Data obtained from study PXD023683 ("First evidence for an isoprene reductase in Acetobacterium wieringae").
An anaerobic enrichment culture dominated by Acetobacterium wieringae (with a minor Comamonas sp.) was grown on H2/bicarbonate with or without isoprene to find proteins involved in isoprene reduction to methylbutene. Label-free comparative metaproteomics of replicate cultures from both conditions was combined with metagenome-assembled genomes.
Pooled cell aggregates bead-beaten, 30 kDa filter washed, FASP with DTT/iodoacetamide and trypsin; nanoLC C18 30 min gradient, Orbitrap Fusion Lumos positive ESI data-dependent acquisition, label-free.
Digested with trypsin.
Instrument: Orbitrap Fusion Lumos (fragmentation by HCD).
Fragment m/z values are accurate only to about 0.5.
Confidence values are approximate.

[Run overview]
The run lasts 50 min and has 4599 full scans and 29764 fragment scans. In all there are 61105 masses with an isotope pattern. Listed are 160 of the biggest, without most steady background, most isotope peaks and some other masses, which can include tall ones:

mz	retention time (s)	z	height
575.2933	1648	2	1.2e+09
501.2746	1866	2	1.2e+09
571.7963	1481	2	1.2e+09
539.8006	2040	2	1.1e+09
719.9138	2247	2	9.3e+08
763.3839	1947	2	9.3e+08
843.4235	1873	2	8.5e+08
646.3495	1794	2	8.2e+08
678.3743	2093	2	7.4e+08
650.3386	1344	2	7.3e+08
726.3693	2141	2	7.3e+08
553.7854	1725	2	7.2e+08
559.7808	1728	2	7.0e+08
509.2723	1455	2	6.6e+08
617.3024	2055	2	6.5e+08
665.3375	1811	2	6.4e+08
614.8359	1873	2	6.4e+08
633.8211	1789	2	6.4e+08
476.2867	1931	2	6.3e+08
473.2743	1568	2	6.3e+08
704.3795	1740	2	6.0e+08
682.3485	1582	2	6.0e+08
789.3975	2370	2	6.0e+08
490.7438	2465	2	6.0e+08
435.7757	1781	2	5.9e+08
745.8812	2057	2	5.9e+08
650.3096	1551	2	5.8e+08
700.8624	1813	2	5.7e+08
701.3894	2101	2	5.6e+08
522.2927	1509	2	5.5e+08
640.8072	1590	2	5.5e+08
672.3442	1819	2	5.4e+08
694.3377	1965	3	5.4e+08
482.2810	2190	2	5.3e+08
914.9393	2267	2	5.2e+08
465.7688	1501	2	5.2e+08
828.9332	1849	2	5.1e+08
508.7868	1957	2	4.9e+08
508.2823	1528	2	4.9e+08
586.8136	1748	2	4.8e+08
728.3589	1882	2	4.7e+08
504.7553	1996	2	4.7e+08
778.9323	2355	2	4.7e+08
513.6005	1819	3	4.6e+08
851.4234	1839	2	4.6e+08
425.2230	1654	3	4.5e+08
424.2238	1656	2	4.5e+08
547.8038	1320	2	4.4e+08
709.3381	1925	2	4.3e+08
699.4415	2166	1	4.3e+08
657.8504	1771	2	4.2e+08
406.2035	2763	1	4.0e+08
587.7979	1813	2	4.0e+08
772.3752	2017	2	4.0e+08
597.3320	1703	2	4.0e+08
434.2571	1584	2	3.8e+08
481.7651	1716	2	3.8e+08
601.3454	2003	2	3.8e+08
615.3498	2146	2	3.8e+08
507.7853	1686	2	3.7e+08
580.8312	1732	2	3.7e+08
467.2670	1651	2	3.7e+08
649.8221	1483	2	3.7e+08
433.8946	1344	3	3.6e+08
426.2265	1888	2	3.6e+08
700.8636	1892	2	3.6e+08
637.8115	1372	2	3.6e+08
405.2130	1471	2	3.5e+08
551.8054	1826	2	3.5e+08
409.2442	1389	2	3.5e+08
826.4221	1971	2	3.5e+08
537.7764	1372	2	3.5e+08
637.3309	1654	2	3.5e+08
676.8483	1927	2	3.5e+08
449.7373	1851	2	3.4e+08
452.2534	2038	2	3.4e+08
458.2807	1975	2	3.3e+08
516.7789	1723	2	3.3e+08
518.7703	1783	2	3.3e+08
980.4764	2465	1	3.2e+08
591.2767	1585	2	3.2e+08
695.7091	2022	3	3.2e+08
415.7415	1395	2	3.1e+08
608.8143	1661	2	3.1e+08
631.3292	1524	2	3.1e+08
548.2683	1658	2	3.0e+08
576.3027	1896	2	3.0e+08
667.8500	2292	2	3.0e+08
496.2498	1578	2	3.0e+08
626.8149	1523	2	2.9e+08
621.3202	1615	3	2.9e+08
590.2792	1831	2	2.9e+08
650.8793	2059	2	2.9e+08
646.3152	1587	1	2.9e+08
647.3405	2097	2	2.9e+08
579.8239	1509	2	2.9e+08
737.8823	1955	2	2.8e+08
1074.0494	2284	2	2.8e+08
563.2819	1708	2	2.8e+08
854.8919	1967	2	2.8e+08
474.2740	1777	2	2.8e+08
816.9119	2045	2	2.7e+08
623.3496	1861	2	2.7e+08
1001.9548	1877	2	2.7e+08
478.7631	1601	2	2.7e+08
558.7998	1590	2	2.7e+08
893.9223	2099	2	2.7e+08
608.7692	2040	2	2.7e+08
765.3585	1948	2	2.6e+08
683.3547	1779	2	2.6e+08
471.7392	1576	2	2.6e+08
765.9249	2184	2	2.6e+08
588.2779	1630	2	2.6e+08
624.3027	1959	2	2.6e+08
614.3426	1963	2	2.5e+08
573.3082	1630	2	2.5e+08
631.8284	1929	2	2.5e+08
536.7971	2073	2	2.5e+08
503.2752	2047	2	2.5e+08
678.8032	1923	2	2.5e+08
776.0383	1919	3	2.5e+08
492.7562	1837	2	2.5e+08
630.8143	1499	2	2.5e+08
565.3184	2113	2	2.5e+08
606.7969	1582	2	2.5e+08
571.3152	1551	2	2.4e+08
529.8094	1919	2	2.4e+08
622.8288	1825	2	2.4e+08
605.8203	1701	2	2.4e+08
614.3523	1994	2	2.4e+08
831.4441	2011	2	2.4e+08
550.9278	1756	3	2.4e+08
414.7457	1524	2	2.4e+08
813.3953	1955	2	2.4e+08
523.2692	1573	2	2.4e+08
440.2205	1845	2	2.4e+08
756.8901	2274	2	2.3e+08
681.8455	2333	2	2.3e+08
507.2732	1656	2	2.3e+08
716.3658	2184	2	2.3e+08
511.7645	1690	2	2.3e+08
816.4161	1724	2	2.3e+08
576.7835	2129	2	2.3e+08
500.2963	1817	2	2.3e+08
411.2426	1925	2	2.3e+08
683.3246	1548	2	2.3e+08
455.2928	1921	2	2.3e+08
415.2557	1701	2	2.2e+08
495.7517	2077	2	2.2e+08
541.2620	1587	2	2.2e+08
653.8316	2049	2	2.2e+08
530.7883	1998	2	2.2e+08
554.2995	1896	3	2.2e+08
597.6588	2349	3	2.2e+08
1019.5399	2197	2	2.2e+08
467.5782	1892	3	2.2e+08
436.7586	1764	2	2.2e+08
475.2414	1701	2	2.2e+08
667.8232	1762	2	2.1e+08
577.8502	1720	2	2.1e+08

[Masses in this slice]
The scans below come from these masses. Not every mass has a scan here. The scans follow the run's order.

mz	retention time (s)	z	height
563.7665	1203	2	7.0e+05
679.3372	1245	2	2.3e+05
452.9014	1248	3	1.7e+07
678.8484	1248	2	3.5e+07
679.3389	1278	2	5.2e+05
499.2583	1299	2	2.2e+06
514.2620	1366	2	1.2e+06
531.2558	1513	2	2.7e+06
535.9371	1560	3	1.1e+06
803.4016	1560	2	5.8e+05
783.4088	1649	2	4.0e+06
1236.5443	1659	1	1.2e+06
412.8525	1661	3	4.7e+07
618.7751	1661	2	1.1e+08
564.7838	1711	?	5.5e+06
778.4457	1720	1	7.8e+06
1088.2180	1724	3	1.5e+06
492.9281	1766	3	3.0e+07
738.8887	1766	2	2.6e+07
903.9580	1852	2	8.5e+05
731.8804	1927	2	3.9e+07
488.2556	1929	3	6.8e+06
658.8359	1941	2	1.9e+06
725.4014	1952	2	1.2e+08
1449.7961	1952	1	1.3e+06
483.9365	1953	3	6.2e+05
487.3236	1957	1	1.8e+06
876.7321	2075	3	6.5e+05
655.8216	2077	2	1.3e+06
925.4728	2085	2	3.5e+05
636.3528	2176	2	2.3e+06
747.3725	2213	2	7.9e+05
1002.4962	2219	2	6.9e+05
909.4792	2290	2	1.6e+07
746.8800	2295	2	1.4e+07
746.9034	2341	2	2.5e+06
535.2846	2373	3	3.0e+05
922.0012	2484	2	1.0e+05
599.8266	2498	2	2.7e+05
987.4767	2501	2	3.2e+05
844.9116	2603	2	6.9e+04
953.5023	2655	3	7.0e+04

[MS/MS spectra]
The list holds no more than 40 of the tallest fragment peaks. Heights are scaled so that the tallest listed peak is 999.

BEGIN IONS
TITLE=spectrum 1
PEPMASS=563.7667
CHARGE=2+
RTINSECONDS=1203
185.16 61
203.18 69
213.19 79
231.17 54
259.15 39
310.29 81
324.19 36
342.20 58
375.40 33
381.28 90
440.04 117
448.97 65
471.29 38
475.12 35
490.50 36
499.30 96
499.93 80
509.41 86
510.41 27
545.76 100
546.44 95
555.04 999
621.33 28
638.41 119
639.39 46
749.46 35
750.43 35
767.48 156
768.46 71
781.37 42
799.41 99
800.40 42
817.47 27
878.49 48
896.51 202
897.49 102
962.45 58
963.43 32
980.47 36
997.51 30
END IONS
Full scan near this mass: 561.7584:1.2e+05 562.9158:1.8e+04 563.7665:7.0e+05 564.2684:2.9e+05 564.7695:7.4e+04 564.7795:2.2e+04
Assignments: y(2) +YK at 310.29 | y(3) +A at 381.28 | y(4) +K at 509.41 | y(5) +E at 638.41 | y(6) +E at 767.48 | y(7) +E at 896.51 | y(7)++ at 448.97 | y(8) +T at 997.51 | y(8)++ at 499.30 | b(2) +ET at 231.17 | b(7) at 817.47 | y(5)-NH3 at 621.33 | y(6)-H2O at 749.46 | y(6)-NH3 at 750.43 | y(7)-H2O at 878.49 | y(7)-H2O++ at 440.04 | b(2)-H2O at 213.19 | b(3)-H2O at 342.20 | b(4)-H2O at 471.29 | b(7)-H2O at 799.41 | b(8)-H2O at 962.45 | a(2) at 203.18 | precursor-H2O++ at 555.04 | y(4) isotope at 510.41 | y(5) isotope at 639.39 | y(6) isotope at 768.46 | y(7) isotope at 897.49
Proposed sequence: ETEEEKAYK 99%

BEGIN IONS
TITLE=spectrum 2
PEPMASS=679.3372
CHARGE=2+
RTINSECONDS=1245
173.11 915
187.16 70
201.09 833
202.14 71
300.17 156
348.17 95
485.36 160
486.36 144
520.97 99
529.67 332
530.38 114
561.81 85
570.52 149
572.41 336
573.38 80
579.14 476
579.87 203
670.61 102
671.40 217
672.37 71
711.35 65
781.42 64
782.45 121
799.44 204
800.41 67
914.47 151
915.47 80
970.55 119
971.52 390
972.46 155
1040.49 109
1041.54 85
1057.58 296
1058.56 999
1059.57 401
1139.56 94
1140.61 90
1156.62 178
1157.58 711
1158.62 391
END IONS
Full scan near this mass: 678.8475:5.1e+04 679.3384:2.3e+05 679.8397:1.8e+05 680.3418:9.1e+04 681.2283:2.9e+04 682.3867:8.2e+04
Assignments: y(3) +SNK at 348.17 | y(4) +H at 485.36 | y(5) +S at 572.41 | y(6) +V at 671.40 | y(7) +Q at 799.44 | y(8) +N[+0.9840] at 914.47 | y(9) +G at 971.52 | y(10) +S at 1058.56 | y(10)++ at 529.67 | y(11) +V at 1157.58 | y(11)++ at 579.14 | b(2) +TV at 201.09 | b(3) +V at 300.17 | y(7)-H2O at 781.42 | y(7)-NH3 at 782.45 | y(10)-H2O at 1040.49 | y(10)-H2O++ at 520.97 | y(11)-H2O at 1139.56 | y(11)-H2O++ at 570.52 | a(2) at 173.11 | precursor-H2O++ at 670.61 | y(5) isotope at 573.38 | y(6) isotope at 672.37 | y(7) isotope at 800.41 | y(8) isotope at 915.47 | y(9) isotope at 972.46 | y(10) isotope at 1059.57 | y(11) isotope at 1158.62
Proposed sequence: TVVSGN[+0.9840]QVSHSNK 95%

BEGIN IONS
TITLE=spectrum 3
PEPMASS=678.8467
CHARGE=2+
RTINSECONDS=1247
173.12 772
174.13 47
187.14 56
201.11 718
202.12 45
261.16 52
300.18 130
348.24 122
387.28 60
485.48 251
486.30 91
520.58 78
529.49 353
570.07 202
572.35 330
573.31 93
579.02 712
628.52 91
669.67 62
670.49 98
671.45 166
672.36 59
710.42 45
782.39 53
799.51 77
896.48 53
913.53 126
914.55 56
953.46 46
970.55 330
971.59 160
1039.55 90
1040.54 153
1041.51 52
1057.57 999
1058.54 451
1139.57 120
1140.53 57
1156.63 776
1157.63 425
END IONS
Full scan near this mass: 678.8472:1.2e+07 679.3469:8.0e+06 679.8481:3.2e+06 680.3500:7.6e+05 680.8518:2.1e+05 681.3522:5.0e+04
Compared with scan 2, the neutral mass is about 0.98 Da lighter. The peaks in common include that scan's b(3), y(3), y(4), y(5), y(6), y(7), y(10)++ and y(11)++.
Assignments: y(2) +NK at 261.16 | y(3) +S at 348.24 | y(4) +H at 485.48 | y(5) +S at 572.35 | y(6) +V at 671.45 | y(7) +Q at 799.51 | y(8) +N at 913.53 | y(9) +G at 970.55 | y(10) +S at 1057.57 | y(10)++ at 529.49 | y(11) +V at 1156.63 | y(11)++ at 579.02 | y(12)++ +V at 628.52 | b(2) +TV at 201.11 | b(3) +V at 300.18 | b(4) +S at 387.28 | y(7)-NH3 at 782.39 | y(8)-NH3 at 896.48 | y(9)-NH3 at 953.46 | y(10)-H2O at 1039.55 | y(10)-NH3 at 1040.54 | y(11)-NH3 at 1139.57 | y(11)-H2O++ at 570.07 | a(2) at 173.12 | y(4) isotope at 486.30 | y(5) isotope at 573.31 | y(6) isotope at 672.36 | y(8) isotope at 914.55 | y(9) isotope at 971.59 | y(10)-NH3 isotope at 1041.51 | y(10) isotope at 1058.54 | y(11)-NH3 isotope at 1140.53 | y(11) isotope at 1157.63
Proposed sequence: TVVSGNQVSHSNK 99%

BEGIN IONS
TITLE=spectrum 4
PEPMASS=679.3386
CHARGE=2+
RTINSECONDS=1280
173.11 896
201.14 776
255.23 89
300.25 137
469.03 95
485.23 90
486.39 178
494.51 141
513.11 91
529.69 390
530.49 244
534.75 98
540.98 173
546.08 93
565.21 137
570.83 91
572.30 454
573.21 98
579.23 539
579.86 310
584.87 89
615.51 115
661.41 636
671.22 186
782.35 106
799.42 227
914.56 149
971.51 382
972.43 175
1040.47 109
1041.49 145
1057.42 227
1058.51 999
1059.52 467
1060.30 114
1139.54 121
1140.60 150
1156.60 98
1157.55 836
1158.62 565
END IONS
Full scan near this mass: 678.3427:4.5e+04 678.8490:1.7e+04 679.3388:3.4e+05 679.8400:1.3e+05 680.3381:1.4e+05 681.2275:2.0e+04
The same precursor as scan 2. Shared peaks include scan 2's y(5), y(7), y(8), y(9), y(10), y(10)++, y(11) and y(11)++.
Assignments: y(4) at 485.23 | y(5) +S at 572.30 | y(7) +QV at 799.42 | y(8) +N[+0.9840] at 914.56 | y(9) +G at 971.51 | y(9)++ at 486.39 | y(10) +S at 1058.51 | y(10)++ at 529.69 | y(11) +V at 1157.55 | y(11)++ at 579.23 | b(2) +TV at 201.14 | b(3) +V at 300.25 | y(7)-NH3 at 782.35 | y(10)-H2O at 1040.47 | y(10)-NH3 at 1041.49 | y(11)-H2O at 1139.54 | y(11)-NH3 at 1140.60 | a(2) at 173.11 | y(5) isotope at 573.21 | y(9) isotope at 972.43 | y(10) isotope at 1059.52 | y(11) isotope at 1158.62
Proposed sequence: TVVSGN[+0.9840]QVSHSNK 98%

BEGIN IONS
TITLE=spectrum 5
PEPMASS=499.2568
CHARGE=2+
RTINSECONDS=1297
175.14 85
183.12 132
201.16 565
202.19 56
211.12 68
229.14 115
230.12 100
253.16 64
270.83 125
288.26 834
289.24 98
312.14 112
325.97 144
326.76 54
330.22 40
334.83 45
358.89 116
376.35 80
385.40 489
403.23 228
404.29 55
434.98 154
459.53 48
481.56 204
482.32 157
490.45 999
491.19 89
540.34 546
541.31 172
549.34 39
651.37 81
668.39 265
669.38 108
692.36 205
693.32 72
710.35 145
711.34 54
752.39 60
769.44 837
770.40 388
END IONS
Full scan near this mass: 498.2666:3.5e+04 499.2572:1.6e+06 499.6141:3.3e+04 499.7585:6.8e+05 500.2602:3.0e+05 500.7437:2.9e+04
Assignments: y(1) +R at 175.14 | y(2) +L at 288.26 | y(3) +D at 403.23 | y(4) +H at 540.34 | y(4)++ at 270.83 | y(5) +Q at 668.39 | y(5)++ at 334.83 | y(6) +T at 769.44 | y(6)++ at 385.40 | y(7)++ +V at 434.98 | b(2) +EV at 229.14 | b(3) +T at 330.22 | b(6) +QHD at 710.35 | y(5)-NH3 at 651.37 | y(6)-NH3 at 752.39 | y(6)-H2O++ at 376.35 | b(2)-H2O at 211.12 | b(3)-H2O at 312.14 | b(6)-H2O at 692.36 | a(2) at 201.16 | precursor-H2O++ at 490.45 | y(3) isotope at 404.29 | y(4) isotope at 541.31 | y(5) isotope at 669.38 | b(6) isotope at 711.34 | y(6) isotope at 770.40
Proposed sequence: EVTQHDLR 99%

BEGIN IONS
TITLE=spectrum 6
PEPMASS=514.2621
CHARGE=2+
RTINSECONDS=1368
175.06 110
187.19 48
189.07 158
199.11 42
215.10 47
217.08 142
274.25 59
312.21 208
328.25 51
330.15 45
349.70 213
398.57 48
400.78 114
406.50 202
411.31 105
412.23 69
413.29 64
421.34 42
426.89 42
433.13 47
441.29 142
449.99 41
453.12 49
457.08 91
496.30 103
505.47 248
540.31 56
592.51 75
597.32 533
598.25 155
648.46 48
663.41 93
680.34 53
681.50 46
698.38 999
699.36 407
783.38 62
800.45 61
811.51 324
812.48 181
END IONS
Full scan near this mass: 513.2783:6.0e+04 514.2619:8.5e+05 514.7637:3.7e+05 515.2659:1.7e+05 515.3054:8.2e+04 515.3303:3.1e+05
Assignments: y(1) +R at 175.06 | y(2) +V at 274.25 | y(3) +H at 411.31 | y(4) +E at 540.31 | y(5) +G at 597.32 | y(6) +T at 698.38 | y(6)++ at 349.70 | y(7) +I at 811.51 | y(7)++ at 406.50 | y(8)++ +T at 457.08 | b(2) +DT at 217.08 | b(3) +I at 330.15 | y(6)-H2O at 680.34 | b(2)-H2O at 199.11 | b(3)-H2O at 312.21 | a(2) at 189.07 | precursor-H2O++ at 505.47 | y(5) isotope at 598.25 | y(6) isotope at 699.36 | y(7) isotope at 812.48
Proposed sequence: DTITGEHVR 99%

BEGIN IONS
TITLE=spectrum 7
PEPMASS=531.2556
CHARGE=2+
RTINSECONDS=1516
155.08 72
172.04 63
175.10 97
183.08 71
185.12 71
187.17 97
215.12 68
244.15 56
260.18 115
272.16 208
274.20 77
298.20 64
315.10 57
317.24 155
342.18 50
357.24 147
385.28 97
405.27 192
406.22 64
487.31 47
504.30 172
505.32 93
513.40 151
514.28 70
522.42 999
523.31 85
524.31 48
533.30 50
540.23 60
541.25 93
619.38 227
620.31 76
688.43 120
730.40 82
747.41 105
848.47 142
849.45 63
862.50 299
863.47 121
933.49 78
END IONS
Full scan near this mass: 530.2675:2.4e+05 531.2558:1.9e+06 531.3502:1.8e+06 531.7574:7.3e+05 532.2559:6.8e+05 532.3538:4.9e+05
Assignments: y(1) +R at 175.10 | y(2) +V at 274.20 | y(3) +M at 405.27 | y(4) +V at 504.30 | y(5) +D at 619.38 | y(6) +Q at 747.41 | y(7) +D at 862.50 | y(8) +A at 933.49 | b(3) +QAD at 315.10 | y(4)-NH3 at 487.31 | y(6)-NH3 at 730.40 | b(2)-NH3 at 183.08 | b(3)-NH3 at 298.20 | b(5)-H2O at 540.23 | b(5)-NH3 at 541.25 | a(2) at 172.04 | precursor-H2O++ at 522.42 | y(3) isotope at 406.22 | y(5) isotope at 620.31 | y(7) isotope at 863.47
Proposed sequence: QADQDVMVR 99%

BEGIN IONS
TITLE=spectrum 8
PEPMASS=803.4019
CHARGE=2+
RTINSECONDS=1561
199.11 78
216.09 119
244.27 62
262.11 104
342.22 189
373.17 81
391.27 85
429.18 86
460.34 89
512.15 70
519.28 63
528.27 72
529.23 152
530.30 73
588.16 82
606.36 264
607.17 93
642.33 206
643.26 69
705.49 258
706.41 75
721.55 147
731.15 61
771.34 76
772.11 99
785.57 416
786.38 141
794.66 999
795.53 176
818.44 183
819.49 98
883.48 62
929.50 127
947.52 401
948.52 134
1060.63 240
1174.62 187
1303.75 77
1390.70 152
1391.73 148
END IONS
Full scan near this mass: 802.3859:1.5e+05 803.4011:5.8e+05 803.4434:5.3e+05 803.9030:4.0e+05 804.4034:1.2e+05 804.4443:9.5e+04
Assignments: y(2) +DK at 262.11 | y(3) +E at 391.27 | y(4) +K at 519.28 | y(5) +S at 606.36 | y(6) +V at 705.49 | y(7) +I at 818.44 | y(8) +E at 947.52 | y(9) +I at 1060.63 | y(10) +N at 1174.62 | y(11) +E at 1303.75 | y(12) +S at 1390.70 | b(2) +QS at 216.09 | y(2)-H2O at 244.27 | y(3)-H2O at 373.17 | y(8)-H2O at 929.50 | b(2)-NH3 at 199.11 | b(5)-H2O at 528.27 | b(5)-NH3 at 529.23 | b(6)-NH3 at 642.33 | b(7)-NH3 at 771.34 | b(8)-H2O at 883.48 | y(10)++ or y(5)-H2O at 588.16 | precursor-H2O++ at 794.66 | y(5) isotope at 607.17 | b(6)-NH3 isotope at 643.26 | y(6) isotope at 706.41 | y(7) isotope at 819.49 | y(8) isotope at 948.52 | y(12) isotope at 1391.73
Proposed sequence: QSSENIEIVSKEDK 99%

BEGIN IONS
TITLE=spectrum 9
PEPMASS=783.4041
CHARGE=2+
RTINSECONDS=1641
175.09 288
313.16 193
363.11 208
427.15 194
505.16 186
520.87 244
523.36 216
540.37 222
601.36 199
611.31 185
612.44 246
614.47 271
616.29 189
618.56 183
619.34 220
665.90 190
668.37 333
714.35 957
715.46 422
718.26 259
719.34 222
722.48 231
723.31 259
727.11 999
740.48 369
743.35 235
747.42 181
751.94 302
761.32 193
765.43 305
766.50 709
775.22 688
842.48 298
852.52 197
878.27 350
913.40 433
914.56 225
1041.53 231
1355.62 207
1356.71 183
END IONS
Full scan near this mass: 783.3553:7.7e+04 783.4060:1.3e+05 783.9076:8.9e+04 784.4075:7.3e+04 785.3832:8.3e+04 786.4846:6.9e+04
Assignments: y(1) +R at 175.09 | y(6) at 714.35 | y(7) +Q at 842.48 | y(8) +A at 913.40 | y(13) at 1355.62 | y(14)++ +P at 727.11 | b(6) at 540.37 | b(9) +LAQ at 852.52 | y(11)-H2O++ at 612.44 | b(6)-NH3 at 523.36 | precursor-NH3++ at 775.22 | y(6) isotope at 715.46 | y(8) isotope at 914.56 | y(13) isotope at 1356.71
Proposed sequence: LPGGTNLAQPQQEGR 90%

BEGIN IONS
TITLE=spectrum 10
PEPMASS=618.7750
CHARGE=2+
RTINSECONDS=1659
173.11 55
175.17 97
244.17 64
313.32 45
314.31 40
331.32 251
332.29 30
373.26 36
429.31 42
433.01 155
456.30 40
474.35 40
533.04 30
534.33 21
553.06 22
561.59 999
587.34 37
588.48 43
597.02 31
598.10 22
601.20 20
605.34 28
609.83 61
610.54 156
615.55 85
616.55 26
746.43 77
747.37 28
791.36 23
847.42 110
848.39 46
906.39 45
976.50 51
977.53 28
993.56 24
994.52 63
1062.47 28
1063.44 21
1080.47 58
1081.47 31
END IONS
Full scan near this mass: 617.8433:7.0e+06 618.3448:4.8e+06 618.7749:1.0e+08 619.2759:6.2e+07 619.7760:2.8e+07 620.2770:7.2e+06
Assignments: y(1) +R at 175.17 | y(2) +R at 331.32 | y(6)++ at 433.01 | y(7) +E at 993.56 | y(8)++ +A at 533.04 | y(9)++ +G at 561.59 | b(2) +DG at 173.11 | b(3) +A at 244.17 | b(4) +E at 373.26 | b(5) +T at 474.35 | b(6) +M at 605.34 | b(7) +W at 791.36 | b(8) +D at 906.39 | b(9) +R at 1062.47 | y(2)-H2O at 313.32 | y(3)-NH3 at 429.31 | y(5)-NH3 at 746.43 | y(6)-NH3 at 847.42 | y(7)-NH3 at 976.50 | b(5)-H2O at 456.30 | b(6)-H2O at 587.34 | precursor-H2O++ at 609.83 | precursor-NH3++ at 610.54 | y(5)-NH3 isotope at 747.37 | y(6)-NH3 isotope at 848.39 | y(7)-NH3 isotope at 977.53 | b(9) isotope at 1063.44
Proposed sequence: DGAETMWDRR 99%

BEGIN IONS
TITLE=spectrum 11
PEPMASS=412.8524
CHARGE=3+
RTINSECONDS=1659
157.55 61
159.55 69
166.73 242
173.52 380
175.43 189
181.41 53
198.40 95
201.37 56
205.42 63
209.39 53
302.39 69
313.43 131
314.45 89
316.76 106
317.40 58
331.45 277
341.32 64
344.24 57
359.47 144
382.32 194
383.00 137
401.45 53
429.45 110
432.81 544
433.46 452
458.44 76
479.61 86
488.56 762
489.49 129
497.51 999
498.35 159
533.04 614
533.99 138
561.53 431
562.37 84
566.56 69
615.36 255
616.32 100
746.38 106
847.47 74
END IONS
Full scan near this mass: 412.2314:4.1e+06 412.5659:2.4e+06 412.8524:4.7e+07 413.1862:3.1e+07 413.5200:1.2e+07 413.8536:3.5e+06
The same neutral mass as scan 10, at another charge and at about the same time. The peaks in common include scan 10's b(2), y(1), y(2), y(6)++, y(8)++ and y(9)++.
Assignments: y(1) +R at 175.43 | y(2) +R at 331.45 | y(5)++ +MWD at 382.32 | y(6)++ +T at 432.81 | y(7)++ +E at 497.51 | y(8)++ +A at 533.04 | y(9)++ +G at 561.53 | b(2) +DG at 173.52 | y(2)-H2O at 313.43 | y(3)-NH3 at 429.45 | y(7)-H2O++ at 488.56 | immonium W at 159.55
Proposed sequence: DGAETMWDRR 99%

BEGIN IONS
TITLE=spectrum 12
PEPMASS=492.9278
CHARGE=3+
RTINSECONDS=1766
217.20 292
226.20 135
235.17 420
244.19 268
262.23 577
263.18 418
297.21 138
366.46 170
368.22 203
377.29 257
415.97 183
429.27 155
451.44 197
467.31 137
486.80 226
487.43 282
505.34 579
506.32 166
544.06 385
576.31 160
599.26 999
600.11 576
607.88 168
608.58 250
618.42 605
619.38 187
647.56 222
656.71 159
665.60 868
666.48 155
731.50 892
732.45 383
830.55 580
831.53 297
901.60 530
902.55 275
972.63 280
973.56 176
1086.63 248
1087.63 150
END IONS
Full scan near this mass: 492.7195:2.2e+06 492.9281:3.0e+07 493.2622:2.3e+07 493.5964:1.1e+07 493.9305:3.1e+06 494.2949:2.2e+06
Assignments: y(2) +DK at 262.23 | y(3) +D at 377.29 | y(4) +K at 505.34 | y(5) +I at 618.42 | y(6) +L at 731.50 | y(6)++ at 366.46 | y(7) +V at 830.55 | y(7)++ at 415.97 | y(8) +A at 901.60 | y(8)++ at 451.44 | y(10) +NA at 1086.63 | y(10)++ at 544.06 | y(11)++ +Q at 607.88 | y(12)++ +D at 665.60 | b(5) at 576.31 | b(11)++ at 608.58 | y(2)-H2O at 244.19 | a(2) at 235.17 | b(9)++ or y(9)++ at 486.80 | y(9) or b(9) at 972.63 | y(4) isotope at 506.32 | y(5) isotope at 619.38 | y(6) isotope at 732.45 | y(7) isotope at 831.53 | y(8) isotope at 902.55 | y(10) isotope at 1087.63
Proposed sequence: FDQNAAVLIKDDK 99%

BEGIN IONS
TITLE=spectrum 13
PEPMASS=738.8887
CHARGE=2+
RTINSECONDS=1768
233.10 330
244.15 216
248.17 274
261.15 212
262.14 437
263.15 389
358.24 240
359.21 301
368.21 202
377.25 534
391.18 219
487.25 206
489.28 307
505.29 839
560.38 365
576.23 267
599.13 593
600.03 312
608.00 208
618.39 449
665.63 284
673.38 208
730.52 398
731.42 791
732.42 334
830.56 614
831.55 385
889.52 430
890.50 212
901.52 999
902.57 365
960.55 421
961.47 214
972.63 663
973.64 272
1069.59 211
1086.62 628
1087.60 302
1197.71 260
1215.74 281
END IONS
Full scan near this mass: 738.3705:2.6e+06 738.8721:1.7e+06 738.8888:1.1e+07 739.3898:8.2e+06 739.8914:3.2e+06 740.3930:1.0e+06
Same neutral mass as scan 12, at another charge and at about the same time. The peaks in common include scan 12's y(3), y(5), y(6), y(7), y(8), y(10), y(11)++ and y(12)++.
Assignments: y(2) +DK at 262.14 | y(3) +D at 377.25 | y(5) +IK at 618.39 | y(6) +L at 731.42 | y(7) +V at 830.56 | y(8) +A at 901.52 | y(9) +A at 972.63 | y(10) +N at 1086.62 | y(11)++ +Q at 608.00 | y(12)++ +D at 665.63 | b(3) +FDQ at 391.18 | b(5) +NA at 576.23 | b(11) at 1215.74 | y(2)-H2O at 244.15 | y(10)-NH3 at 1069.59 | b(4)-H2O or y(4)-H2O at 487.25 | y(4) or b(4) at 505.29 | b(11)-H2O or y(11)-NH3 at 1197.71 | y(6) isotope at 732.42 | y(7) isotope at 831.55 | y(8) isotope at 902.57 | y(9) isotope at 973.64 | y(10) isotope at 1087.60
Proposed sequence: FDQNAAVLIKDDK 99%

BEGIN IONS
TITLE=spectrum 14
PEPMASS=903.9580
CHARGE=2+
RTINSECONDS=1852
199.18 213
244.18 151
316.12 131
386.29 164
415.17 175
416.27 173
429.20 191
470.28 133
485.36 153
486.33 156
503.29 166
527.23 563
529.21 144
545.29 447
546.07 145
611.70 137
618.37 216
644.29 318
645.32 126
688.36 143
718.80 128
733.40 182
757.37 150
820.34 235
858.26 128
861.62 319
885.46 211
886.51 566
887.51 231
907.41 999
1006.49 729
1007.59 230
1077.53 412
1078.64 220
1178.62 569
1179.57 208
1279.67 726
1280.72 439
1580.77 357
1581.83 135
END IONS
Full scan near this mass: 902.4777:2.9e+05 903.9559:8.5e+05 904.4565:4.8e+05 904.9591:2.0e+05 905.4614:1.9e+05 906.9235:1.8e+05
Assignments: y(4) at 503.29 | y(5) +D at 618.37 | y(6) +D at 733.40 | y(7) +S at 820.34 | y(8) +S at 907.41 | y(9) +V at 1006.49 | y(10) +A at 1077.53 | y(11) +T at 1178.62 | y(12) +T at 1279.67 | y(15) +SDV at 1580.77 | b(4) at 429.20 | y(3)-H2O at 386.29 | y(4)-H2O at 485.36 | y(4)-NH3 at 486.33 | a(2) at 199.18 | y(9) isotope at 1007.59 | y(10) isotope at 1078.64 | y(11) isotope at 1179.57 | y(12) isotope at 1280.72 | y(15) isotope at 1581.83
Proposed sequence: LISDVTTAVSSDDVQTR 99%

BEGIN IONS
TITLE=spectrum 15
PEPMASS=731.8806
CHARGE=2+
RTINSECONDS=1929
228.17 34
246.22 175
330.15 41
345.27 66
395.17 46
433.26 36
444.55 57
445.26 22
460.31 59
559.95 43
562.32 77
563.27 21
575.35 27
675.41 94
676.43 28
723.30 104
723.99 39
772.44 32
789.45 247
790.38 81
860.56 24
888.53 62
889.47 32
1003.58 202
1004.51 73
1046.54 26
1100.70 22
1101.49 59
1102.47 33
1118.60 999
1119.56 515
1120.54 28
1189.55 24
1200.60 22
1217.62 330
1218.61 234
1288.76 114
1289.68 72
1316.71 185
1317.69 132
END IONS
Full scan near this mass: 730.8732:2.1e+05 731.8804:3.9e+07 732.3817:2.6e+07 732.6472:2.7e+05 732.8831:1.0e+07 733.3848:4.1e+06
Assignments: y(2) +VK at 246.22 | y(3) +V at 345.27 | y(4) +D at 460.31 | y(5) +D at 575.35 | b(3) +RFE at 433.26 | b(4) +E at 562.32 | b(5) +L at 675.41 | b(6) +N at 789.45 | b(7) +V at 888.53 | b(8) +D at 1003.58 | b(9) +D at 1118.60 | b(9)++ at 559.95 | b(10) +V at 1217.62 | b(11) +V at 1316.71 | y(2)-H2O at 228.17 | b(6)-NH3 at 772.44 | b(9)-H2O at 1100.70 | b(9)-NH3 at 1101.49 | b(10)-NH3 at 1200.60 | a(7) at 860.56 | a(10) at 1189.55 | a(11) or y(11)-H2O at 1288.76 | b(4) isotope at 563.27 | b(5) isotope at 676.43 | b(6) isotope at 790.38 | b(7) isotope at 889.47 | b(8) isotope at 1004.51 | b(9)-NH3 isotope at 1102.47 | b(9) isotope at 1119.56 | b(10) isotope at 1218.61 | b(11) isotope at 1317.69
Proposed sequence: RFEELNVDDVVK 99%

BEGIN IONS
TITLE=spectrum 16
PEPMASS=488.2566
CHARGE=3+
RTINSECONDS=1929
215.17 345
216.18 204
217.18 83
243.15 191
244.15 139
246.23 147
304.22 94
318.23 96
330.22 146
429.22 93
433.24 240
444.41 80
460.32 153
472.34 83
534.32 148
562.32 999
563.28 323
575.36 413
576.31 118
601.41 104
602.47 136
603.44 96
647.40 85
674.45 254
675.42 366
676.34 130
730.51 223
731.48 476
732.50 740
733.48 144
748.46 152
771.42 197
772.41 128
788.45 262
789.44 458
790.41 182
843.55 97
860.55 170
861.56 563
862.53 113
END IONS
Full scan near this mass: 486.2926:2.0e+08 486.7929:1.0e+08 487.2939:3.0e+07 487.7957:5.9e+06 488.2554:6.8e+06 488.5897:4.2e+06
Same neutral mass as scan 15, in a different charge state and at about the same time. Recurring here: scan 15's b(3), b(4), b(5), b(6), y(2), y(4) and y(5).
Assignments: y(2) +VK at 246.23 | y(4) +DV at 460.32 | y(5) +D at 575.36 | y(6) +V at 674.45 | y(7) +N at 788.45 | b(2) +RF at 304.22 | b(3) +E at 433.24 | b(4) +E at 562.32 | b(5) +L at 675.42 | b(6) +N at 789.44 | a(4) at 534.32 | a(5) at 647.40 | b(6)-H2O or y(7)-NH3 at 771.42 | b(4) isotope at 563.28 | y(5) isotope at 576.31 | b(5) isotope at 676.34 | b(6) isotope at 790.41
Proposed sequence: RFEELNVDDVVK 99%

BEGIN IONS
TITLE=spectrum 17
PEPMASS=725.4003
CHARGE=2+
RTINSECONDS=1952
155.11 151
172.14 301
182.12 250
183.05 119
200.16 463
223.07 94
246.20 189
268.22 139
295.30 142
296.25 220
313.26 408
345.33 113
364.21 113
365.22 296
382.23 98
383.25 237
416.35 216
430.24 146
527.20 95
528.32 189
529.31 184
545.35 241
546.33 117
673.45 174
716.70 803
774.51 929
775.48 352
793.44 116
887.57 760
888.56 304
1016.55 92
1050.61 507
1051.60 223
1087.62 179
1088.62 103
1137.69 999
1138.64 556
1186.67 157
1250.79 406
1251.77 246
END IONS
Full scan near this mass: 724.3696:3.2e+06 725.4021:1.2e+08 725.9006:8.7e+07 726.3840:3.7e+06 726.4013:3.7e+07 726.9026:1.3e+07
Assignments: y(2) +VK at 246.20 | y(3) +V at 345.33 | y(4) +A at 416.35 | y(6) +QE at 673.45 | y(7) +T at 774.51 | y(8) +I at 887.57 | y(9) +Y at 1050.61 | y(10) +S at 1137.69 | y(11) +I at 1250.79 | b(2) +QA at 200.16 | b(3) +I at 313.26 | y(5)-NH3 at 528.32 | b(2)-H2O at 182.12 | b(3)-H2O at 295.30 | b(3)-NH3 at 296.25 | b(4)-H2O at 382.23 | b(4)-NH3 at 383.25 | b(9)-H2O at 1016.55 | b(10)-H2O at 1087.62 | b(11)-H2O at 1186.67 | a(2) at 172.14 | y(5) or b(5)-H2O at 545.35 | precursor-H2O++ at 716.70 | y(7) isotope at 775.48 | y(8) isotope at 888.56 | y(9) isotope at 1051.60 | y(10) isotope at 1138.64 | y(11) isotope at 1251.77
Proposed sequence: QAISYITQEAVVK 99%

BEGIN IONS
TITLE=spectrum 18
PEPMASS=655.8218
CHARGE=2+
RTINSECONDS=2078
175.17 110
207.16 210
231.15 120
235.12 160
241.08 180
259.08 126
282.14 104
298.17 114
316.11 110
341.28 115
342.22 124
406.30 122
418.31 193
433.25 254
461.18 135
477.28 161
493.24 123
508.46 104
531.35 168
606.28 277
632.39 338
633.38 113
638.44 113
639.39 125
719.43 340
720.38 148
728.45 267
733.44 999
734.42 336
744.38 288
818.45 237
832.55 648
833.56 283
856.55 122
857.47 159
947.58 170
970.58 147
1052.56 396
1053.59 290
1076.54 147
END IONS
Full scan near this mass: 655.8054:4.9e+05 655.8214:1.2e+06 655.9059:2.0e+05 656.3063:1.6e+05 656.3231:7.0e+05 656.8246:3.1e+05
Assignments: y(1) +R at 175.17 | y(3) +WG at 418.31 | y(4) +I at 531.35 | y(5) +T at 632.39 | y(6) +T at 733.44 | y(7) +V at 832.55 | y(9) +GY at 1052.56 | b(2) +EE at 259.08 | b(3) +G at 316.11 | b(2)-H2O at 241.08 | b(3)-H2O at 298.17 | b(4)-H2O at 461.18 | a(2) at 231.15 | y(5) isotope at 633.38 | y(6) isotope at 734.42 | y(7) isotope at 833.56 | y(9) isotope at 1053.59
Proposed sequence: EEGYVTTIWGR 99%

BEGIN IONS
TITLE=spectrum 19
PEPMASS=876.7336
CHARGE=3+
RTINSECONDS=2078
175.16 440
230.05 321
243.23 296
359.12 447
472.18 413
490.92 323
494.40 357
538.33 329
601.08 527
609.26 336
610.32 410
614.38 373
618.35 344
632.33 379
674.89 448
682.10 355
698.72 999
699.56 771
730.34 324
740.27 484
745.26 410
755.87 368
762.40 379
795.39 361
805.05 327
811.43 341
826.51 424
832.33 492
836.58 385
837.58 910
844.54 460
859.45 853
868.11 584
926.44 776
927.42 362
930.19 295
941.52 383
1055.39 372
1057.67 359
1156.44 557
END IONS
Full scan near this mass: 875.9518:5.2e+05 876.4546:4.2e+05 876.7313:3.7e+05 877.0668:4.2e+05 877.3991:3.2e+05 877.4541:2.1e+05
Assignments: y(1) +R at 175.16 | y(5) at 609.26 | y(6) +M at 740.27 | y(7) +A at 811.43 | y(8) +D at 926.44 | y(9) +E at 1055.39 | y(10) +T at 1156.44 | b(2) +TQ at 230.05 | b(3) +E at 359.12 | b(4) +I at 472.18 | y(8) isotope at 927.42
Proposed sequence: TQEIINQASSSANQTEDAMDAFTR 99%

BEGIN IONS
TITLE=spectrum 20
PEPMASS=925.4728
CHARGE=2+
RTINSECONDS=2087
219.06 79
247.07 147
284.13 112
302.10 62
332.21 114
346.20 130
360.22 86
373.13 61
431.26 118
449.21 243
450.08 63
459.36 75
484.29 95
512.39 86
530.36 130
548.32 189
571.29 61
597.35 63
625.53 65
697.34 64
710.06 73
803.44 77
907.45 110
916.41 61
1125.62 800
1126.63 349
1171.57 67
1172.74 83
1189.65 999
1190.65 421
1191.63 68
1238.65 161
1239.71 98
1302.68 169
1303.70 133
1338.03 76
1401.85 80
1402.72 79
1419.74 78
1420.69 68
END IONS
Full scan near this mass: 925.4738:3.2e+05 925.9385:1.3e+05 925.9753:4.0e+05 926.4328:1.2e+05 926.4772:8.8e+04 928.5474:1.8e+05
Assignments: y(10) at 1189.65 | y(11) +I at 1302.68 | y(12) +V at 1401.85 | b(3) +TTV at 302.10 | b(4) +M[+15.9949] at 449.21 | b(5) +V at 548.32 | y(10)-H2O at 1171.57 | b(3)-H2O at 284.13 | b(4)-H2O at 431.26 | b(5)-H2O at 530.36 | precursor-H2O++ at 916.41 | b(4) isotope at 450.08 | y(10) isotope at 1190.65 | y(11) isotope at 1303.70 | y(12) isotope at 1402.72
Proposed sequence: TTVM[+15.9949]VIPTNEELM[+15.9949]IAR 90%

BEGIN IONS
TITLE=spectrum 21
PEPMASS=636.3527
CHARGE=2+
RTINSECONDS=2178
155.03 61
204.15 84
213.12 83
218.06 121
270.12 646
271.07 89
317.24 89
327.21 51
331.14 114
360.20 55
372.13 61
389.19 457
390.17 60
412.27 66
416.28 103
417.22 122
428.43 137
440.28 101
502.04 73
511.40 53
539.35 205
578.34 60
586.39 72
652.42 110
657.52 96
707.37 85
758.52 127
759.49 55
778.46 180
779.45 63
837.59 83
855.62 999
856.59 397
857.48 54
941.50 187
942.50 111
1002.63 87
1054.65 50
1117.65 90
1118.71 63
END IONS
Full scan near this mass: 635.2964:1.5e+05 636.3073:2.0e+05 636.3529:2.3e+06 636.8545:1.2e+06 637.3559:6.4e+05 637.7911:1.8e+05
Assignments: y(2) +GK at 204.15 | y(3) +L at 317.24 | y(4) +V at 416.28 | y(6) +GI at 586.39 | y(7) +A at 657.52 | y(8) +T at 758.52 | y(9) +P at 855.62 | y(9)++ at 428.43 | y(10) +F at 1002.63 | y(10)++ at 502.04 | y(11) +D at 1117.65 | b(2) +GP at 155.03 | b(3) +D at 270.12 | b(4) +F at 417.22 | y(5)-H2O at 511.40 | y(9)-H2O at 837.59 | a(4) at 389.19 | y(8) isotope at 759.49 | y(9) isotope at 856.59 | y(11) isotope at 1118.71
Proposed sequence: GPDFPTAGIVLGK 99%

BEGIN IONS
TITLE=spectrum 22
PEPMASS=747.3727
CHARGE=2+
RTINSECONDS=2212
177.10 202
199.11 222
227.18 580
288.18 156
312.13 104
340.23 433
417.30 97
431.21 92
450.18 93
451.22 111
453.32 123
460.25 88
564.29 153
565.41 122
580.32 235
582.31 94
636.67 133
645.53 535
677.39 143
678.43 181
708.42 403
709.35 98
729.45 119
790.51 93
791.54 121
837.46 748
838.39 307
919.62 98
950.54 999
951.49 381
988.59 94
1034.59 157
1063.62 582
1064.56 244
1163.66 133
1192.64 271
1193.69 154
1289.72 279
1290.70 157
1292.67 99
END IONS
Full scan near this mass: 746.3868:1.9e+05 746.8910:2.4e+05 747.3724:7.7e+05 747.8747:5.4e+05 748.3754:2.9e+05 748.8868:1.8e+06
Assignments: y(3) +QNR at 417.30 | y(4) +Y at 580.32 | y(5) +Q at 708.42 | y(6) +E at 837.46 | y(7) +L at 950.54 | y(8) +I at 1063.62 | y(9) +E at 1192.64 | y(10) +P at 1289.72 | y(10)++ at 645.53 | b(4) at 431.21 | a(2) at 177.10 | y(5) isotope at 709.35 | y(6) isotope at 838.39 | y(7) isotope at 951.49 | y(8) isotope at 1064.56 | y(9) isotope at 1193.69 | y(10) isotope at 1290.70
Proposed sequence: GFPEILEQYQNR 99%

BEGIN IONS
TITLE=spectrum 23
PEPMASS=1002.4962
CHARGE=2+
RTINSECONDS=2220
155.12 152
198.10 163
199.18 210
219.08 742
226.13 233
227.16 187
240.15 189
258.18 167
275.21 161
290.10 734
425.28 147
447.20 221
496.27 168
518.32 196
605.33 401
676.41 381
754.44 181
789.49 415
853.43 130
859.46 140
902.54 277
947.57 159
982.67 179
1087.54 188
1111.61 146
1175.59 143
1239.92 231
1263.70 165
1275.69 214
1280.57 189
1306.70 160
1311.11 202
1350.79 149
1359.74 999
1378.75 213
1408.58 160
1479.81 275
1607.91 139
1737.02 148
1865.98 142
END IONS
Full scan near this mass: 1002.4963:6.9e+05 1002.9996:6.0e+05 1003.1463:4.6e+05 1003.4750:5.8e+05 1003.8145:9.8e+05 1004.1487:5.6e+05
Assignments: y(8) at 947.57 | y(10) +EV at 1175.59 | y(11) +M at 1306.70 | a(2) at 199.18
Proposed sequence: IIVDGEAMEVTDEINLDK 60% / something unlisted 40%

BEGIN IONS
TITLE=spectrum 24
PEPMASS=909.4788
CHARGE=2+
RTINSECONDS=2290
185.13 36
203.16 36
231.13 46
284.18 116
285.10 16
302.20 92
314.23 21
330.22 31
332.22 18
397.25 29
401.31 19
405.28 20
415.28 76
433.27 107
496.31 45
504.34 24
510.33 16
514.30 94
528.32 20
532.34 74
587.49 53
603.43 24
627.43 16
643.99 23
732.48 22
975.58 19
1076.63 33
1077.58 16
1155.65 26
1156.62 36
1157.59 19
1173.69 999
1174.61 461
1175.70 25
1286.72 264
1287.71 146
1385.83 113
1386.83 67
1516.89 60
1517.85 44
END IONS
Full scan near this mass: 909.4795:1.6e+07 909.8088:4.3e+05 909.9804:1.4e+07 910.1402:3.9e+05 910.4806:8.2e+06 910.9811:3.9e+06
Assignments: y(5) at 603.43 | y(6) +E at 732.48 | y(8) +NE at 975.58 | y(9) +T at 1076.63 | y(10) +P at 1173.69 | y(10)++ at 587.49 | y(11) +I at 1286.72 | y(11)++ at 643.99 | y(12) +V at 1385.83 | y(13) +M at 1516.89 | b(2) +TT at 203.16 | b(3) +V at 302.20 | b(4) +M at 433.27 | b(5) +V at 532.34 | y(10)-H2O at 1155.65 | y(10)-NH3 at 1156.62 | b(2)-H2O at 185.13 | b(3)-H2O at 284.18 | b(4)-H2O at 415.28 | b(5)-H2O at 514.30 | b(6)-H2O at 627.43 | a(4) at 405.28 | a(5) at 504.34 | y(9) isotope at 1077.58 | y(10)-NH3 isotope at 1157.59 | y(10) isotope at 1174.61 | y(11) isotope at 1287.71 | y(12) isotope at 1386.83 | y(13) isotope at 1517.85
Proposed sequence: TTVMVIPTNEELMIAR 99%

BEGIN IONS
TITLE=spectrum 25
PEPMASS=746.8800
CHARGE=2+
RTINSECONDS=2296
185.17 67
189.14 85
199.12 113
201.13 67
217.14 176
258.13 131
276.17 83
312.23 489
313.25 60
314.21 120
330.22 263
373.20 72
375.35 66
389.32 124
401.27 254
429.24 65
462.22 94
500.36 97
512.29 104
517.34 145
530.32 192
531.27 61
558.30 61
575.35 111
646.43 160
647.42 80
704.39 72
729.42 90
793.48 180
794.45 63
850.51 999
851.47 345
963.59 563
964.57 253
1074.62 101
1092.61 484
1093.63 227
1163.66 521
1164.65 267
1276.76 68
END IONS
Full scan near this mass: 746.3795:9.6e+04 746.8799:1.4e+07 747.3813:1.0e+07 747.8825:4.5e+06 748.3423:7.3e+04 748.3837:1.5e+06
Assignments: y(2) +EK at 276.17 | y(3) +I at 389.32 | y(4) +Q at 517.34 | y(5) +E at 646.43 | y(6) +F at 793.48 | y(7) +G at 850.51 | y(8) +L at 963.59 | y(9) +E at 1092.61 | y(10) +A at 1163.66 | y(11) +L at 1276.76 | b(2) +DT at 217.14 | b(3) +L at 330.22 | b(4) +A at 401.27 | b(5) +E at 530.32 | y(2)-H2O at 258.13 | y(4)-NH3 at 500.36 | y(9)-H2O at 1074.62 | b(2)-H2O at 199.12 | b(3)-H2O at 312.23 | b(5)-H2O at 512.29 | a(2) at 189.14 | a(4) at 373.20 | b(5) isotope at 531.27 | y(5) isotope at 647.42 | y(6) isotope at 794.45 | y(7) isotope at 851.47 | y(8) isotope at 964.57 | y(9) isotope at 1093.63 | y(10) isotope at 1164.65
Proposed sequence: DTLAELGFEQIEK 99%

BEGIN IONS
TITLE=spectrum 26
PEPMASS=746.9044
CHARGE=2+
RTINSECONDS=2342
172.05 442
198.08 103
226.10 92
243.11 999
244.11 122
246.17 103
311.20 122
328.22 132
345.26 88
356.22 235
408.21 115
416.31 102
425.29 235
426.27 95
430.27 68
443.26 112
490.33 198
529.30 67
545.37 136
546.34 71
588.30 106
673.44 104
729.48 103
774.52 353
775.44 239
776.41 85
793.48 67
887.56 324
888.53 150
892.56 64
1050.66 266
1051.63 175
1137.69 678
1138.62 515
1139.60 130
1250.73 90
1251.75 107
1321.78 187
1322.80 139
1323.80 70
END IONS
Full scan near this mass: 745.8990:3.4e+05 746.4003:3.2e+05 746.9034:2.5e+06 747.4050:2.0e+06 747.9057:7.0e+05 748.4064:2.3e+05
Against scan 17, the neutral mass is about 43.01 Da heavier. The peaks in common include scan 17's y(3), y(4), y(6), y(7), y(8), y(9), y(10) and y(11). Shifted by that mass: scan 17's b(2) to 243.11, b(3) to 356.22.
Assignments: y(2) +VK at 246.17 | y(3) +V at 345.26 | y(4) +A at 416.31 | y(5) +E at 545.37 | y(6) +Q at 673.44 | y(7) +T at 774.52 | y(8) +I at 887.56 | y(9) +Y at 1050.66 | y(10) +S at 1137.69 | y(11) +I at 1250.73 | y(12) +A at 1321.78 | b(1) +[+43.0058]-Q at 172.05 | b(2) +A at 243.11 | b(3) +I at 356.22 | b(4) +S at 443.26 | b(2)-NH3 at 226.10 | b(4)-H2O at 425.29 | b(5)-H2O at 588.30 | a(3) or y(3)-NH3 at 328.22 | y(8) isotope at 888.53 | y(9) isotope at 1051.63 | y(10) isotope at 1138.62 | y(12) isotope at 1322.80
Proposed sequence: [+43.0058]-QAISYITQEAVVK 90%

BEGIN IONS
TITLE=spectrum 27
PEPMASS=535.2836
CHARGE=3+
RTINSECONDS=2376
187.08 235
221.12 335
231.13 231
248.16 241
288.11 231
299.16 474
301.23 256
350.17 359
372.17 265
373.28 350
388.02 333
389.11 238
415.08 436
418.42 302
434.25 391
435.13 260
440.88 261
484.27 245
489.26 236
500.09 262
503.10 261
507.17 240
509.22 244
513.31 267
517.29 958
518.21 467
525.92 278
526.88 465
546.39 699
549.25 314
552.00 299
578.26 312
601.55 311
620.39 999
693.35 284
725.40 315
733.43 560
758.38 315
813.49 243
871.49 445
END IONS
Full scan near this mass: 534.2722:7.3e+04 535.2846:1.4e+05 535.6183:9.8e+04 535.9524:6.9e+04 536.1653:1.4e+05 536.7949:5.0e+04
Assignments: y(2) +TK at 248.16 | y(4) +GE at 434.25 | y(5) +D at 549.25 | y(6) +A at 620.39 | y(7) +I at 733.43 | b(6) at 517.29 | b(9) +IAG at 758.38 | b(10) +L at 871.49 | y(2)-NH3 at 231.13 | a(6) at 489.26
Proposed sequence: AGAAM[+15.9949]VIAGLIADGETK 99%

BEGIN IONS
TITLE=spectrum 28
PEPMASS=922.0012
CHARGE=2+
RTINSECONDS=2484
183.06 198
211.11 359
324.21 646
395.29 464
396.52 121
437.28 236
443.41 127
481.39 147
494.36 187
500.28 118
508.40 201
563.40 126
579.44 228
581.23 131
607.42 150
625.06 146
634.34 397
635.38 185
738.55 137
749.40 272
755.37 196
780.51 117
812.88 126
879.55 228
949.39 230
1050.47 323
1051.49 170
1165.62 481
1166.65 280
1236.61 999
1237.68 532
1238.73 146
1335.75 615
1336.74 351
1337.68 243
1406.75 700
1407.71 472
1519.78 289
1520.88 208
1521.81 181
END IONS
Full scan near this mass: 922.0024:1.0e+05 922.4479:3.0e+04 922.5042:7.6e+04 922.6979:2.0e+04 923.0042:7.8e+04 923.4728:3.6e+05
Assignments: y(4) at 563.40 | y(5) +A at 634.34 | y(6) +D at 749.40 | y(8) +AE at 949.39 | y(9) +T at 1050.47 | y(10) +D at 1165.62 | y(11) +A at 1236.61 | y(12) +V at 1335.75 | y(13) +A at 1406.75 | y(14) +L at 1519.78 | b(2) +LP at 211.11 | b(3) +L at 324.21 | b(4) +L at 437.28 | b(5) +A at 508.40 | b(6) +V at 607.42 | a(2) at 183.06 | a(6) at 579.44 | y(5) isotope at 635.38 | y(9) isotope at 1051.49 | y(10) isotope at 1166.65 | y(11) isotope at 1237.68 | y(12) isotope at 1336.74 | y(13) isotope at 1407.71 | y(14) isotope at 1520.88
Proposed sequence: LPLLAVADTAEDAQFLR 99%

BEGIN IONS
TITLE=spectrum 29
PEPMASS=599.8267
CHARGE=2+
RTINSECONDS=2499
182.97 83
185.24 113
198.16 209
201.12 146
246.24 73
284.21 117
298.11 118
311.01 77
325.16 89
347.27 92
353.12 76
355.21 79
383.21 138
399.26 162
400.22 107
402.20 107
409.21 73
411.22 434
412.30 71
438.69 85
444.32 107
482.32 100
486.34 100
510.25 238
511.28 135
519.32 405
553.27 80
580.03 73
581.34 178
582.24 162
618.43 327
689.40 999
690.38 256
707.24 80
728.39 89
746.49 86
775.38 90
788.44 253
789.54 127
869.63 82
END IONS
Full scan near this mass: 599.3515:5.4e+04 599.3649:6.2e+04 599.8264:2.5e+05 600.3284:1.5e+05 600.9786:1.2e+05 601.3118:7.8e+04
Assignments: y(2) +VK at 246.24 | y(3) +T at 347.27 | y(5) +GD at 519.32 | y(6) +V at 618.43 | y(7) +A at 689.40 | y(8) +V at 788.44 | b(2) +[-17.0265]-QW at 298.11 | b(3) +L at 411.22 | b(4) +V at 510.25 | b(5) +A at 581.34 | y(4)-H2O at 444.32 | a(3) at 383.21 | a(4) at 482.32 | b(3) isotope at 412.30 | y(7) isotope at 690.38 | y(8) isotope at 789.54
Proposed sequence: [-17.0265]-QWLVAVGDTVK 99%

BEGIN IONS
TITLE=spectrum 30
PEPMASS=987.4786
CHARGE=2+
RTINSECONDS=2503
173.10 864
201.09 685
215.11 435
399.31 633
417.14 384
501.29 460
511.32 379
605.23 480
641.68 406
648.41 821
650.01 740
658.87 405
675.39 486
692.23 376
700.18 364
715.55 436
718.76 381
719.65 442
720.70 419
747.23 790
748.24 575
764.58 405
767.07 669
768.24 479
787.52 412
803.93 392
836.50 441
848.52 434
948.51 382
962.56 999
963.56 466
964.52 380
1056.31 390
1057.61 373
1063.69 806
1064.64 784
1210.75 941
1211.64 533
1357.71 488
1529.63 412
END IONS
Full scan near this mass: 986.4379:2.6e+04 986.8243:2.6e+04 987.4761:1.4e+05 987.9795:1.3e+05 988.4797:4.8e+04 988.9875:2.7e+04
Assignments: y(5) at 501.29 | y(6) +F at 648.41 | y(7) +A at 719.65 | y(8) +E at 848.52 | y(9) +N at 962.56 | y(10) +T at 1063.69 | y(11) +F at 1210.75 | y(12) +F at 1357.71 | y(14) +GD at 1529.63 | b(2) +SI at 201.09 | b(7) at 764.58 | a(2) at 173.10 | y(9) isotope at 963.56 | y(11) isotope at 1211.64
Proposed sequence: SIEDGDFFTNEAFLAGIK 99%

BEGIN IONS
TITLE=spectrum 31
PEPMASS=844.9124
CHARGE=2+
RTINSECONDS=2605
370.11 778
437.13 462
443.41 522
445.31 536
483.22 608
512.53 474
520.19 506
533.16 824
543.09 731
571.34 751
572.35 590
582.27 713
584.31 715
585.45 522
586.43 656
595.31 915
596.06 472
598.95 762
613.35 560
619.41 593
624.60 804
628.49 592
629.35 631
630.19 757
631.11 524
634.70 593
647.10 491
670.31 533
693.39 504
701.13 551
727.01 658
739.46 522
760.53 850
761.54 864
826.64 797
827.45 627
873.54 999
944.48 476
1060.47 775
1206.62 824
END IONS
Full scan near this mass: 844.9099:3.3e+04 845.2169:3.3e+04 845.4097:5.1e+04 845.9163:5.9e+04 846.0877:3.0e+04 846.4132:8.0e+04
Assignments: -
Proposed sequence: unknown

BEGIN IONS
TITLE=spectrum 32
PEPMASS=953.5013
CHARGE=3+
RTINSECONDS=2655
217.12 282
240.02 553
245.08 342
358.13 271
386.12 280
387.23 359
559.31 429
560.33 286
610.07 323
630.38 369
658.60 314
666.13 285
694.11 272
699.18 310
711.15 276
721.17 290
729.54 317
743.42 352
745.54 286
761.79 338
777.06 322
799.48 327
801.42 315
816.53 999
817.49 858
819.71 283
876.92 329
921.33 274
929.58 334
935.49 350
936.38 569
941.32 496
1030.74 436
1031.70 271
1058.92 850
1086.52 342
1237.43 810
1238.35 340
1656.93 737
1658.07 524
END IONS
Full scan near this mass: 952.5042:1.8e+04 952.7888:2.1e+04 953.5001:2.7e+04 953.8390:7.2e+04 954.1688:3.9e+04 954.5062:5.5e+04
Assignments: y(3) +VLR at 387.23 | y(5) +GD at 559.31 | y(6) +V at 658.60 | y(7) +A at 729.54 | y(8) +S at 816.53 | y(9) +I at 929.58 | y(10) +T at 1030.74 | y(16) at 1656.93 | y(18)++ +SK at 936.38 | y(20)++ +PF at 1058.92 | y(23)++ +PFL at 1237.43 | b(3) +[+42.0106]-SQQ at 386.12 | b(5) +PF at 630.38 | b(6) +L at 743.42 | y(14)-H2O++ at 721.17 | a(3) at 358.13 | y(10) isotope at 1031.70 | y(16) isotope at 1658.07
Proposed sequence: [+42.0106]-SQQPFLPFSKPTIDEATISAVGDVLR 90%

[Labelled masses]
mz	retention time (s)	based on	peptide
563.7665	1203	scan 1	ETEEEKAYK
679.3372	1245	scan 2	TVVSGN[+0.9840]QVSHSNK
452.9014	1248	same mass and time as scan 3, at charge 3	TVVSGNQVSHSNK
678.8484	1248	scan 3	TVVSGNQVSHSNK
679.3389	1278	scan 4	TVVSGN[+0.9840]QVSHSNK
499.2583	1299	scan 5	EVTQHDLR
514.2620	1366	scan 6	DTITGEHVR
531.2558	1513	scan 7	QADQDVMVR
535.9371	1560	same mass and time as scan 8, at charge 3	QSSENIEIVSKEDK
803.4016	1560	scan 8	QSSENIEIVSKEDK
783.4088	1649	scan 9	LPGGTNLAQPQQEGR
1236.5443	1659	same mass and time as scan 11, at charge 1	DGAETMWDRR
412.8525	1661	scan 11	DGAETMWDRR
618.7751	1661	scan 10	DGAETMWDRR
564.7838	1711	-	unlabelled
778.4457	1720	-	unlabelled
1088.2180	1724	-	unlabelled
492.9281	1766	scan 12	FDQNAAVLIKDDK
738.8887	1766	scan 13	FDQNAAVLIKDDK
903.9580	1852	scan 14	LISDVTTAVSSDDVQTR
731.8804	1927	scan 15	RFEELNVDDVVK
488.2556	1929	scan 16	RFEELNVDDVVK
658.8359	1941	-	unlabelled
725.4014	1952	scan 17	QAISYITQEAVVK
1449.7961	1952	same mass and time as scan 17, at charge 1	QAISYITQEAVVK
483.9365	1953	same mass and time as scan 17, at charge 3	QAISYITQEAVVK
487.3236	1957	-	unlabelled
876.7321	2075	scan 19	TQEIINQASSSANQTEDAMDAFTR
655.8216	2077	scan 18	EEGYVTTIWGR
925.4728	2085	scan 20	TTVM[+15.9949]VIPTNEELM[+15.9949]IAR
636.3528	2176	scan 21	GPDFPTAGIVLGK
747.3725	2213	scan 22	GFPEILEQYQNR
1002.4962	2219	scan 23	IIVDGEAMEVTDEINLDK (uncertain)
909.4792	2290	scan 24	TTVMVIPTNEELMIAR
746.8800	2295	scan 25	DTLAELGFEQIEK
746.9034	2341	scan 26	[+43.0058]-QAISYITQEAVVK
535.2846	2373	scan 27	AGAAM[+15.9949]VIAGLIADGETK
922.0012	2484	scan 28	LPLLAVADTAEDAQFLR
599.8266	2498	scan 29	[-17.0265]-QWLVAVGDTVK
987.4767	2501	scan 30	SIEDGDFFTNEAFLAGIK
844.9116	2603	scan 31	unlabelled
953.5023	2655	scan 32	[+42.0106]-SQQPFLPFSKPTIDEATISAVGDVLR